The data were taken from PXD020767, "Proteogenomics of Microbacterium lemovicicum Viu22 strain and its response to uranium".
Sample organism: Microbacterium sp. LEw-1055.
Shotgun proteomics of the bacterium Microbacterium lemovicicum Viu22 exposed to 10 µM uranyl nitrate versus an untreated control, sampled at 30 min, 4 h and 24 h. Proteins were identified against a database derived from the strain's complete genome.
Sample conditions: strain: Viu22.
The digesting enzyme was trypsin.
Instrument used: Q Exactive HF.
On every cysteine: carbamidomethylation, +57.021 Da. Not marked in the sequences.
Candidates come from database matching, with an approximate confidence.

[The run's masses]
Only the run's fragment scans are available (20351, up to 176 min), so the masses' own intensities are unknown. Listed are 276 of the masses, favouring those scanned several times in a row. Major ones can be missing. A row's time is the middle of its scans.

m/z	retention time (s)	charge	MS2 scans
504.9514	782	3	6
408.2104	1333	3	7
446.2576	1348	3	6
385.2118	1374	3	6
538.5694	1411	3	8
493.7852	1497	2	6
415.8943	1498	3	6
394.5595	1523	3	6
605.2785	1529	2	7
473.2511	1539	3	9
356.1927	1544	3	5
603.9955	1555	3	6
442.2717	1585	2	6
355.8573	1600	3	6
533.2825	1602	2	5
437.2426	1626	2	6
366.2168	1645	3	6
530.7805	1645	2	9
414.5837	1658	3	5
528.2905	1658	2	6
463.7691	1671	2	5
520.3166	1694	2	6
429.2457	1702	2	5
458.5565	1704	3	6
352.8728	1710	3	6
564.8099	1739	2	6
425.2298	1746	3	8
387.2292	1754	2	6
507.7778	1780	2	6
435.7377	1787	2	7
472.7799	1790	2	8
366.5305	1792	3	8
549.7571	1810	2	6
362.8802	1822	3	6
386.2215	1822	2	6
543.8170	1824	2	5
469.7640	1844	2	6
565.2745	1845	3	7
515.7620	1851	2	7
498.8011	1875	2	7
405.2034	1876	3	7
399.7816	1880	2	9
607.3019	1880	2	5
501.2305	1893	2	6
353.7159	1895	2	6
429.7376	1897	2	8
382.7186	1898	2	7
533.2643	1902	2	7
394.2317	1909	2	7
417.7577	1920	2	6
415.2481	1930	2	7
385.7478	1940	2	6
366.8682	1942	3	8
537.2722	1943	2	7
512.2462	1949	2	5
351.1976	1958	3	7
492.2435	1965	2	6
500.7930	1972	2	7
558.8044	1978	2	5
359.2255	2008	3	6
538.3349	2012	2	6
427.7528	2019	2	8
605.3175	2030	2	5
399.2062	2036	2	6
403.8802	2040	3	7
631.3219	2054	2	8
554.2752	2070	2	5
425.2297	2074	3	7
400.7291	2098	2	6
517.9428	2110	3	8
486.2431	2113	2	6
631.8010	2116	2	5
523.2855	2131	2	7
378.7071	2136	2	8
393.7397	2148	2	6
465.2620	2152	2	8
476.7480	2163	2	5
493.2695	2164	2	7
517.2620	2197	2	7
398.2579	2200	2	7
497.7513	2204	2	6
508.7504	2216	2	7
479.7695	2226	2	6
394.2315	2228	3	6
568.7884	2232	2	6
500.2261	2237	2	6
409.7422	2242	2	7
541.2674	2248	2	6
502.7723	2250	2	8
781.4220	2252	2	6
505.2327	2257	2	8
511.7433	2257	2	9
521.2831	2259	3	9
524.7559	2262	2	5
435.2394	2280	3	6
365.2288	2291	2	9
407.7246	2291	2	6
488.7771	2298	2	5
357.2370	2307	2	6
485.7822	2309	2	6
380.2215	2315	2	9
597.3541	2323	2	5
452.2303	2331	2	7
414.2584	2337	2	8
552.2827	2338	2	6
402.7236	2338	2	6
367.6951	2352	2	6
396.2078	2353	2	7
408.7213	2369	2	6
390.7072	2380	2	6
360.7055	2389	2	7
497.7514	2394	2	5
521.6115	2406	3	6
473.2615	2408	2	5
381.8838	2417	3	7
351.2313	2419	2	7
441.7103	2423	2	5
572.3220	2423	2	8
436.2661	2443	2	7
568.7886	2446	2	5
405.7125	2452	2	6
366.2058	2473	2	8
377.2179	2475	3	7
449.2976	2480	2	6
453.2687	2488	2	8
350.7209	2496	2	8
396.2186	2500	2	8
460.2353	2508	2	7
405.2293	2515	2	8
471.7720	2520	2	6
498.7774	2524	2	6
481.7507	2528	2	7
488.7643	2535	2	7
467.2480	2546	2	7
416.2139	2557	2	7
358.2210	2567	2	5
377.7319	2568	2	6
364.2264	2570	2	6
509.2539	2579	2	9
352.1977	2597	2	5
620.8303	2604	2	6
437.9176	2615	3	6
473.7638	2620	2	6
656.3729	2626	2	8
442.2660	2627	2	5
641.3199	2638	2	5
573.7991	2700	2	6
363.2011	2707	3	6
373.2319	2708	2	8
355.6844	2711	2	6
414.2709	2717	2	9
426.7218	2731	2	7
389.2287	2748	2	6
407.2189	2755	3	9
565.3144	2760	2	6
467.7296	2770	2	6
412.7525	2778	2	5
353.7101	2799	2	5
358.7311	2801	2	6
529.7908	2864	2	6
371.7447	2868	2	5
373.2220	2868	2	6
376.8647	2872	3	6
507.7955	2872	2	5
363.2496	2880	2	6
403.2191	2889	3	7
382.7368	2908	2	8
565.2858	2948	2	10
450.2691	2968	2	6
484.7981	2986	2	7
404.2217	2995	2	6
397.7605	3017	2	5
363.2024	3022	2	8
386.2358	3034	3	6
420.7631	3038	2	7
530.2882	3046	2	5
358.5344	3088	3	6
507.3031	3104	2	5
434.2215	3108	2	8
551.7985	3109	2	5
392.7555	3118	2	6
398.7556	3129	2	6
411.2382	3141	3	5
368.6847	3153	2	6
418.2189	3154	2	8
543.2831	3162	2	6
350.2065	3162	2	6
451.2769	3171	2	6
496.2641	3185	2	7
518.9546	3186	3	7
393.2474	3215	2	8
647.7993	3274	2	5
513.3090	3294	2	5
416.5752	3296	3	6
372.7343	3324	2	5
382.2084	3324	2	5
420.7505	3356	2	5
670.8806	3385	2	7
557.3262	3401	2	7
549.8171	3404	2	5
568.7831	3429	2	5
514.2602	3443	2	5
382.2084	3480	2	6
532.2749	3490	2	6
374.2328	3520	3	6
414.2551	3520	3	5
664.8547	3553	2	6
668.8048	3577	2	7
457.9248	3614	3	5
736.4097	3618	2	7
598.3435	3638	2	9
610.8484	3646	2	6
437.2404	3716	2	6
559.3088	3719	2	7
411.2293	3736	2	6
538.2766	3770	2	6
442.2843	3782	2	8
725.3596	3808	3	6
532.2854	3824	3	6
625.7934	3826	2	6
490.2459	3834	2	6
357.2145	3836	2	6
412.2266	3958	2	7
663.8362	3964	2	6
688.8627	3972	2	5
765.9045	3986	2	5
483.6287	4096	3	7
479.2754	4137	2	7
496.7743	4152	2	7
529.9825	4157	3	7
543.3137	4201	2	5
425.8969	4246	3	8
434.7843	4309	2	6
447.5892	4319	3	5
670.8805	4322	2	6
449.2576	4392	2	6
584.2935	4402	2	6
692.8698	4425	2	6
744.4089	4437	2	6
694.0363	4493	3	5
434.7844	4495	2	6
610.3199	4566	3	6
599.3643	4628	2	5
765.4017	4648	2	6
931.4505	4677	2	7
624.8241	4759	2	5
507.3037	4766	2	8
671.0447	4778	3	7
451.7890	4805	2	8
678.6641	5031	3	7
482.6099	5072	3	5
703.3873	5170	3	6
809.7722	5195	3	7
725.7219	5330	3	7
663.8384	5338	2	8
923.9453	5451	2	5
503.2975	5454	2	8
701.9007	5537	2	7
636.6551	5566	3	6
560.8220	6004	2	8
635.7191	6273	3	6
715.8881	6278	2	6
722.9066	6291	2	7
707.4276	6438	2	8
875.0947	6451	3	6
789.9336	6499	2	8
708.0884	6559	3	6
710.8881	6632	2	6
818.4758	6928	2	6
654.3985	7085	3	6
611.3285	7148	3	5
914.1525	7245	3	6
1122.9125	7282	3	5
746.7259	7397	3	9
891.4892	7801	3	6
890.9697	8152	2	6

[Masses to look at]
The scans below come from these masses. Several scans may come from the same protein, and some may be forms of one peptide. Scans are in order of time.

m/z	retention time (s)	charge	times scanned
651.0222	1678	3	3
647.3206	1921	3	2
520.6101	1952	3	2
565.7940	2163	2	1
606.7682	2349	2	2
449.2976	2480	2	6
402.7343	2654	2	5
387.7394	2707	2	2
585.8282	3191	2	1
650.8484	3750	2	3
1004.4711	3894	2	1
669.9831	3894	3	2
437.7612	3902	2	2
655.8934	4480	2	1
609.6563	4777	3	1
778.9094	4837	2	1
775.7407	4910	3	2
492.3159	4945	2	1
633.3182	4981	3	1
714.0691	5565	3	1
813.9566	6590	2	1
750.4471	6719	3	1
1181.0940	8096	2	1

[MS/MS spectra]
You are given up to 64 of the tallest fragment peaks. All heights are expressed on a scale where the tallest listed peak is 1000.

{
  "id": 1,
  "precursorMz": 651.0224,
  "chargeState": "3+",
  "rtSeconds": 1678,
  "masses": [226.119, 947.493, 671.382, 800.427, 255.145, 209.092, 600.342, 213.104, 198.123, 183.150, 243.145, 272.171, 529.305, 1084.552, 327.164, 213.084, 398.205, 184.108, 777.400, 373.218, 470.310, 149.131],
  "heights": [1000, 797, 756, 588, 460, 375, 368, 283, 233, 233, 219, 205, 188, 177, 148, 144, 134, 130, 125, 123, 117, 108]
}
Match: KVNKPQTAHFEAAGVTPR
Conf.: high
Other contenders: nothing close
Ion assignments:
272.171 y2+
373.218 y3+
529.305 y5+
600.342 y6+
671.382 y7+
800.427 y8+
947.493 y9+
1084.552 y10+
470.310 b4+
255.145 y2-NH3+
198.123 internal-PQ-CO
226.119 internal-PQ
243.145 internal-NK
327.164 internal-PQT
398.205 internal-PQTA

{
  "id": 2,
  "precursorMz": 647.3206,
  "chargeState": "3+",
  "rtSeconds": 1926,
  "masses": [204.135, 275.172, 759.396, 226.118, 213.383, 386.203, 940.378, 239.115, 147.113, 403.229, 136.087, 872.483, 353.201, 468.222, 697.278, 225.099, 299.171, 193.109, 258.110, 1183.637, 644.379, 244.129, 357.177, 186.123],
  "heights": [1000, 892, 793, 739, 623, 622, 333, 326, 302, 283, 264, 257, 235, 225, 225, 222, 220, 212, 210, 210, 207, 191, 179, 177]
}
Match: AATHSGGDAGDKLDAAVQAGK
Conf.: high
Other contenders: nothing close
Ion assignments:
147.113 y1+
204.135 y2+
275.172 y3+
403.229 y4+
644.379 y7+
759.396 y8+
872.483 y9+
244.129 b3+
468.222 b5+
697.278 b8+
940.378 b11+
186.123 y2-H2O+
386.203 y4-NH3+
226.118 b3-H2O+
225.099 internal-HS
239.115 internal-TH
258.110 internal-DAA
299.171 internal-AVQ
357.177 internal-DAAV

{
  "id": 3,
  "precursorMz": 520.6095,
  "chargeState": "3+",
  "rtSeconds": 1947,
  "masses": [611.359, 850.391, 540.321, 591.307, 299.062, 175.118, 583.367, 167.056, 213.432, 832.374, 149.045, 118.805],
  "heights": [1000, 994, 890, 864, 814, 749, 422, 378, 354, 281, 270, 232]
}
Match: RQIAAAVGSDTSVER
Conf.: fairly high
Other contenders: nothing close
Ion assignments:
175.118 y1+
591.307 y5+
850.391 y8+
540.321 b5+
611.359 b6+
832.374 y8-H2O+
583.367 a6+

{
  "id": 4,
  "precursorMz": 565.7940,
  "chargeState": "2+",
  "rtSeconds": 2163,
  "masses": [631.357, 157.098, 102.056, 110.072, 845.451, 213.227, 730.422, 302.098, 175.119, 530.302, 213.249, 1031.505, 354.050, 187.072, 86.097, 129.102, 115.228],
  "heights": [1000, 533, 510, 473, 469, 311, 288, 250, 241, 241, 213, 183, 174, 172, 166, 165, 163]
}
Match: VGEDVTANAVR
Conf.: high
Other contenders: nothing close
Ion assignments:
175.119 y1+
530.302 y5+
631.357 y6+
730.422 y7+
845.451 y8+
1031.505 y10+
157.098 b2+
129.102 a2+
187.072 internal-GE
302.098 internal-GED
102.056 imm(E)

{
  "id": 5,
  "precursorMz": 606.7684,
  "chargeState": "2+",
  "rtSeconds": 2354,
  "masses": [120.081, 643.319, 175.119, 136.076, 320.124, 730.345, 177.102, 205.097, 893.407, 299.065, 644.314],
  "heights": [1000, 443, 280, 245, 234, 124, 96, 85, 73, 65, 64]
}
Match: FGDYSPQGADR
Conf.: high
Other contenders: nothing close
Ion assignments:
175.119 y1+
643.319 y6+
730.345 y7+
893.407 y8+
205.097 b2+
320.124 b3+
177.102 a2+
120.081 imm(F)
136.076 imm(Y)

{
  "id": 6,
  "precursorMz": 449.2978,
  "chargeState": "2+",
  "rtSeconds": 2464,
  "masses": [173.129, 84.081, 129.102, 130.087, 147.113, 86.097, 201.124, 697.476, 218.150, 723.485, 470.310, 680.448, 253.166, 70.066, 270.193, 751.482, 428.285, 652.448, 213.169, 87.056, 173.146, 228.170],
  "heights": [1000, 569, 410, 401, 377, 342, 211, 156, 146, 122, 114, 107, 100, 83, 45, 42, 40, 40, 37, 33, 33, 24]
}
Match: SLLRPLAK
Conf.: high
Other contenders: nothing close
Ion assignments:
147.113 y1+
218.150 y2+
428.285 y4+
697.476 y6+
201.124 b2+
470.310 b4+
680.448 b6+
751.482 b7+
129.102 y1-H2O+
130.087 y1-NH3+
173.129 a2+
652.448 a6+
723.485 a7+
270.193 internal-LR
70.066 imm(P)
84.081 imm(K-NH3)
86.097 imm(L/I)

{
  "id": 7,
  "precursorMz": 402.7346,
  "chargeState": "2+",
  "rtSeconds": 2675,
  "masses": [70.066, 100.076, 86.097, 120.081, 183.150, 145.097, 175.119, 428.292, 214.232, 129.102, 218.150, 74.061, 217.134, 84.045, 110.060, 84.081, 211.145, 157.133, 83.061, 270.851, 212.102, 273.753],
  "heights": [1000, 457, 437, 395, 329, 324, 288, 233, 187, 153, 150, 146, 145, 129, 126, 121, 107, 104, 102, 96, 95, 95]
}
Match: no reliable match

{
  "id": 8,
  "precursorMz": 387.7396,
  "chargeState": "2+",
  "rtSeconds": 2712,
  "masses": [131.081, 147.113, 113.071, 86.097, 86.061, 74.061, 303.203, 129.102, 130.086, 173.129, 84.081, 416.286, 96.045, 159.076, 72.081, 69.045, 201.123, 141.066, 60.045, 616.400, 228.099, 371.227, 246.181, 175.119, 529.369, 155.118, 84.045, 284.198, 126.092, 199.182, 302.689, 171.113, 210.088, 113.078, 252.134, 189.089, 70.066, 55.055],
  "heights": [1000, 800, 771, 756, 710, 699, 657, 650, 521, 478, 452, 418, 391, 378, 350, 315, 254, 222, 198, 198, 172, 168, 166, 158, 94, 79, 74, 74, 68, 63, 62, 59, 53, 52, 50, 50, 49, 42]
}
Match: GTSLLGVK
Conf.: high
Other contenders: nothing close
Source protein: a variant or close relative of Aconitate hydratase (acnA, A0A147EU82, Microbacterium testaceum)
Ion assignments:
147.113 y1+
246.181 y2+
303.203 y3+
416.286 y4+
529.369 y5+
616.400 y6+
159.076 b2+
129.102 y1-H2O+
130.086 y1-NH3+
141.066 b2-H2O+
228.099 b3-H2O+
131.081 a2+
171.113 internal-LG
173.129 internal-SL-CO
201.123 internal-SL
284.198 internal-LLG
371.227 internal-SLLG
60.045 imm(S)
72.081 imm(V)
74.061 imm(T)
84.081 imm(K-NH3)
86.097 imm(L/I)

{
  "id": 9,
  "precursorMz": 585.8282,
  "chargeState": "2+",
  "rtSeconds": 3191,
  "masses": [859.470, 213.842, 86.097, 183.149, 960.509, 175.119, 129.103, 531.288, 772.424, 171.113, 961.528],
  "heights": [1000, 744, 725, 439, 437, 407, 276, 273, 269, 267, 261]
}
Match: LPTSGAIGEAVR
Conf.: fairly high
Other contenders: nothing close
Ion assignments:
175.119 y1+
531.288 y5+
772.424 y8+
859.470 y9+
960.509 y10+
183.149 a2+
171.113 internal-IG
86.097 imm(L/I)

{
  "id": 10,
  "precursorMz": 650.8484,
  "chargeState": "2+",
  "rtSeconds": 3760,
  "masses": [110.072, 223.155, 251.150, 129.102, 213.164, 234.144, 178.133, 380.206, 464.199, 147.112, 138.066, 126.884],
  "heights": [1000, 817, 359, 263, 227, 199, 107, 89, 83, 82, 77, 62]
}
Match: HIFVQLVDDSK
Conf.: fairly high
Other contenders: nothing close
Ion assignments:
147.112 y1+
234.144 y2+
464.199 y4+
251.150 b2+
129.102 y1-H2O+
380.206 b3-H2O+
223.155 a2+
110.072 imm(H)

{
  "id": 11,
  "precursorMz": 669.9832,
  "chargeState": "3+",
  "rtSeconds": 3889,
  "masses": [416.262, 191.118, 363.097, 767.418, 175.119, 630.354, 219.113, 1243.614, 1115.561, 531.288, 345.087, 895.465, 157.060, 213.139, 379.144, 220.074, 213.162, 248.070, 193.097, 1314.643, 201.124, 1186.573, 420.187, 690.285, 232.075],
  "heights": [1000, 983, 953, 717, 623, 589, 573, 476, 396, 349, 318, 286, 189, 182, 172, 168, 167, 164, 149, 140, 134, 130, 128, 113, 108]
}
Match: FACSDIAGAGYQHVDGAIR
Conf.: high
Other contenders: nothing close
Ion assignments:
175.119 y1+
416.262 y4+
531.288 y5+
630.354 y6+
767.418 y7+
895.465 y8+
1115.561 y10+
1186.573 y11+
1243.614 y12+
1314.643 y13+
219.113 b2+
379.144 b3+
191.118 a2+
220.074 internal-CS-CO
232.075 internal-AC
248.070 internal-CS
345.087 internal-CSD-H2O
363.097 internal-CSD
420.187 internal-AGYQ

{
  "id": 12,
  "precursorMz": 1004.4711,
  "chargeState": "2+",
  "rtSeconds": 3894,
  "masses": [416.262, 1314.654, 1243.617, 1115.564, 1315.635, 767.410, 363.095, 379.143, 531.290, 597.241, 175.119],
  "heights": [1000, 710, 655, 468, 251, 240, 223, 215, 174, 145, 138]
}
The same neutral mass as scan 11, at another charge and at about the same time. Shared peaks include that scan's b3+, y1+, y4+, y5+, y7+, y10+, y12+ and y13+.
Match: FACSDIAGAGYQHVDGAIR
Conf.: fairly high
Other contenders: nothing close
Ion assignments:
175.119 y1+
416.262 y4+
531.290 y5+
767.410 y7+
1115.564 y10+
1243.617 y12+
1314.654 y13+
379.143 b3+
363.095 internal-CSD

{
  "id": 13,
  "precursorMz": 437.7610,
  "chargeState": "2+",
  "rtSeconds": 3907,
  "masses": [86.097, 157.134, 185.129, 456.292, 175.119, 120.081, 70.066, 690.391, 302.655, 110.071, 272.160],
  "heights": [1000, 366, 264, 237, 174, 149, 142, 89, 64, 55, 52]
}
Match: LASFPAIR
Conf.: high
Other contenders: nothing close
Source protein: DUF3817 domain-containing protein (DC432_09695, A0A2T7WF14, Microbacterium testaceum)
Ion assignments:
175.119 y1+
456.292 y4+
690.391 y6+
185.129 b2+
272.160 b3+
157.134 a2+
70.066 imm(P)
86.097 imm(L/I)
120.081 imm(F)

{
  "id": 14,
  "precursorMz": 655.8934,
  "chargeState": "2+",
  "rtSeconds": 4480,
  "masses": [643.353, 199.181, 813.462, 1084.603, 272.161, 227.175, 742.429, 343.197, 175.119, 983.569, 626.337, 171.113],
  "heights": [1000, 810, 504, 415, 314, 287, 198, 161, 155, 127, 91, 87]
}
Match: IITGLAVPTNVGR
Conf.: high
Other contenders: nothing close
Source protein: Polyphosphate kinase (ppk, A0A147F6V8, Microbacterium testaceum)
Ion assignments:
175.119 y1+
643.353 y6+
742.429 y7+
813.462 y8+
983.569 y10+
1084.603 y11+
227.175 b2+
626.337 y6-NH3+
199.181 a2+
171.113 internal-GL
272.161 internal-ITG
343.197 internal-TGLA

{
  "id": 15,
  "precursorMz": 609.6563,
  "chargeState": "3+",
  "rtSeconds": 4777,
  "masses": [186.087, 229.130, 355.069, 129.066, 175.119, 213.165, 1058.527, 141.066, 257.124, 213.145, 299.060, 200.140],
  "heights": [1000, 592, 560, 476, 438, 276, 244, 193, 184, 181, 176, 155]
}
Match: AGGALSGVRPDDLAAVAMR
Conf.: fairly high
Other contenders: nothing close
Ion assignments:
175.119 y1+
1058.527 y10+
129.066 b2+
186.087 b3+
257.124 b4+
229.130 a4+

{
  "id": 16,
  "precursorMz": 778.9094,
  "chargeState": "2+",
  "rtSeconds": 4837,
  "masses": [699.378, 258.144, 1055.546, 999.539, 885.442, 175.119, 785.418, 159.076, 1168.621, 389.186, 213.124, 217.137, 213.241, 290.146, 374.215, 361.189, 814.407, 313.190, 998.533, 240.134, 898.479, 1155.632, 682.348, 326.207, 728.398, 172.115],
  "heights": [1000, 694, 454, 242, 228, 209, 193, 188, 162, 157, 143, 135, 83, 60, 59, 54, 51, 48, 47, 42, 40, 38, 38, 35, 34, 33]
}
Match: TGVMIGIADPVEQAR
Conf.: high
Other contenders: nothing close
Ion assignments:
175.119 y1+
374.215 y3+
699.378 y6+
814.407 y7+
885.442 y8+
998.533 y9+
1055.546 y10+
1168.621 y11+
159.076 b2+
258.144 b3+
389.186 b4+
682.348 y6-NH3+
240.134 b3-H2O+
361.189 a4+

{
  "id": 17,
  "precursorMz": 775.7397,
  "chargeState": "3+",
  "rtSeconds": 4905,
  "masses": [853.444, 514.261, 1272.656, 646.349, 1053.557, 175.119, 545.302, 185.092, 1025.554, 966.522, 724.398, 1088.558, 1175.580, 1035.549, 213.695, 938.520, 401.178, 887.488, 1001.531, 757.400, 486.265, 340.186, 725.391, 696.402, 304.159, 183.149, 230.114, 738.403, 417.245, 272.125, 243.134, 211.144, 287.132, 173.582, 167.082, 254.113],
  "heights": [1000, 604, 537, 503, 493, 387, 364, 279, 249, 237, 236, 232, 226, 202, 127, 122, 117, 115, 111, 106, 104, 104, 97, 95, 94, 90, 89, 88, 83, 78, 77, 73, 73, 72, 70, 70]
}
Match: DREIPLELSPSSNLQTGAIER
Conf.: high
Other contenders: nothing close
Ion assignments:
175.119 y1+
304.159 y2+
417.245 y3+
545.302 y5+
646.349 y6+
887.488 y8+
1001.531 y9+
1088.558 y10+
1175.580 y11+
1272.656 y12+
401.178 b3+
514.261 b4+
724.398 b6+
853.444 b7+
966.522 b8+
1053.557 b9+
287.132 y2-NH3+
1035.549 b9-H2O+
486.265 a4+
696.402 a6+
1025.554 a9+
167.082 internal-SP-H2O
183.149 internal-IP-CO
185.092 internal-SP
211.144 internal-IP
230.114 internal-QT
243.134 internal-EI
254.113 internal-SPS-H2O
272.125 internal-SPS
340.186 internal-EIP

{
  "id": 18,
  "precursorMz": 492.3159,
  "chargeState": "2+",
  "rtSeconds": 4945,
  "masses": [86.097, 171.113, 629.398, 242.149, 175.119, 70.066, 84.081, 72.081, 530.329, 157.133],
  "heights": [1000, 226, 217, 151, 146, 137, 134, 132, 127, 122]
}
Match: LGAIVLLER
Conf.: high
Other contenders: nothing close
Ion assignments:
175.119 y1+
530.329 y4+
629.398 y5+
171.113 b2+
242.149 b3+
72.081 imm(V)
86.097 imm(L/I)

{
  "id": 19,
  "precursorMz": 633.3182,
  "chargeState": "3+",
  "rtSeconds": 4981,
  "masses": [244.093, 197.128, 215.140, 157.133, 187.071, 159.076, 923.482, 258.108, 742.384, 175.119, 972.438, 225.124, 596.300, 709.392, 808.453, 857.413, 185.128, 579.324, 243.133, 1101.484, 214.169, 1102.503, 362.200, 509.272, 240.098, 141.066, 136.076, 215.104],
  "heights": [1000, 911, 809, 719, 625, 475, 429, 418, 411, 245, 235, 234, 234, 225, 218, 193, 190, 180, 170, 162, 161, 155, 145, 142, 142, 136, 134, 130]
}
Match: ELEQIALQDDYFKER isolated at M+1
Conf.: fairly high
Other contenders: nothing close
Source protein: a variant or close relative of Citrate synthase (NS220_04125, A0A147EZR7, Microbacterium testaceum)
Ion assignments:
175.119 y1+
579.324 y4+
742.384 y5+
857.413 y6+
972.438 y7+
243.133 b2+
225.124 b2-H2O+
215.140 a2+
136.076 imm(Y)

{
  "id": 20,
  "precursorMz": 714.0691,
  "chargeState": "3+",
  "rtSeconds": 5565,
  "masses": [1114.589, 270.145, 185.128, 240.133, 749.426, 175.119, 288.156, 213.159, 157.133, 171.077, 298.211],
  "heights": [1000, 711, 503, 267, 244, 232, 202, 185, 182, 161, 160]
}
Match: TSVLALLAEKPMHGYQIIR
Conf.: low
Other contenders: nothing close
Ion assignments:
175.119 y1+
749.426 y6+
1114.589 y9+
288.156 b3+
171.077 b2-H2O+
270.145 b3-H2O+
157.133 internal-LA-CO
185.128 internal-LA
213.159 internal-VL
298.211 internal-LAL

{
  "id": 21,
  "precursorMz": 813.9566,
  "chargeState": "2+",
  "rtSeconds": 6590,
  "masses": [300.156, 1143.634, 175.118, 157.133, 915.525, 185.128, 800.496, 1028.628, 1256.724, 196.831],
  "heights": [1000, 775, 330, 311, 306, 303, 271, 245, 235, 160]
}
Match: LADALDLDLQTLAVR
Conf.: high
Other contenders: nothing close
Ion assignments:
175.118 y1+
800.496 y7+
915.525 y8+
1143.634 y10+
1256.724 y11+
185.128 b2+
300.156 b3+
157.133 a2+

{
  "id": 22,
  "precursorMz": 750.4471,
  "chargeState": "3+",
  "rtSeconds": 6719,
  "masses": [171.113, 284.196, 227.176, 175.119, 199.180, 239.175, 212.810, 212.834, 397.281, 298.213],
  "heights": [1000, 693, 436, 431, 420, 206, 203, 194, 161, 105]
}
Match: VALLLEPLLADRGETVTAVIR
Conf.: low
Other contenders: nothing close
Ion assignments:
175.119 y1+
171.113 b2+
284.196 b3+
397.281 b4+
199.180 internal-LL-CO
227.176 internal-LL
298.213 internal-ALL

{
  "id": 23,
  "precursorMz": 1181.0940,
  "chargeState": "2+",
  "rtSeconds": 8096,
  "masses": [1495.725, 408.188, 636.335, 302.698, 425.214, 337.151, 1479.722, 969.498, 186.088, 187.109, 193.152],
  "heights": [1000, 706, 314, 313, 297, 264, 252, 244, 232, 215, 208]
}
Match: SVGQAFLYPDNSLSFVDNFLK
Conf.: fairly high
Other contenders: nothing close
Source protein: a variant or close relative of Citrate synthase (NS220_04125, A0A147EZR7, Microbacterium testaceum)
Ion assignments:
636.335 y5+
969.498 y8+
1495.725 y13+
187.109 b2+
1479.722 b14+
425.214 b5-H2O+
186.088 internal-GQ

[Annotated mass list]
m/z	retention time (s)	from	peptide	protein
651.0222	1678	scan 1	KVNKPQTAHFEAAGVTPR	-
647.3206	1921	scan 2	AATHSGGDAGDKLDAAVQAGK	-
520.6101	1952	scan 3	RQIAAAVGSDTSVER	-
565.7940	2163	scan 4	VGEDVTANAVR	-
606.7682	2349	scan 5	FGDYSPQGADR	-
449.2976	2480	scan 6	SLLRPLAK	-
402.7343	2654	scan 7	no label	-
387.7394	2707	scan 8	GTSLLGVK	a variant or close relative of acnA
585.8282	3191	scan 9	LPTSGAIGEAVR	-
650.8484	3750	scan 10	HIFVQLVDDSK	-
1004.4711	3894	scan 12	FACSDIAGAGYQHVDGAIR	-
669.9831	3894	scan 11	FACSDIAGAGYQHVDGAIR	-
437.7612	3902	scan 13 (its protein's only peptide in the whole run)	LASFPAIR	DUF3817 domain-containing protein (A0A2T7WF14) (rests on one peptide)
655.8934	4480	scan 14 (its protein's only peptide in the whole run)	IITGLAVPTNVGR	ppk (rests on one peptide)
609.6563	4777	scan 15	AGGALSGVRPDDLAAVAMR	-
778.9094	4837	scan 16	TGVMIGIADPVEQAR	-
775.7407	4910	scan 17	DREIPLELSPSSNLQTGAIER	-
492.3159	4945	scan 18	LGAIVLLER	-
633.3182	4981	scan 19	ELEQIALQDDYFKER isolated at M+1	a variant or close relative of Citrate synthase (A0A147EZR7)
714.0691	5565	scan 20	TSVLALLAEKPMHGYQIIR (uncertain)	-
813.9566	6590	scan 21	LADALDLDLQTLAVR	-
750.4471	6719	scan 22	VALLLEPLLADRGETVTAVIR (uncertain)	-
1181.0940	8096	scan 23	SVGQAFLYPDNSLSFVDNFLK	a variant or close relative of Citrate synthase (A0A147EZR7)

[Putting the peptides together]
- Scans 19 and 23: 2 peptides of Citrate synthase (NS220_04125, A0A147EZR7, Microbacterium testaceum) or of its close relatives.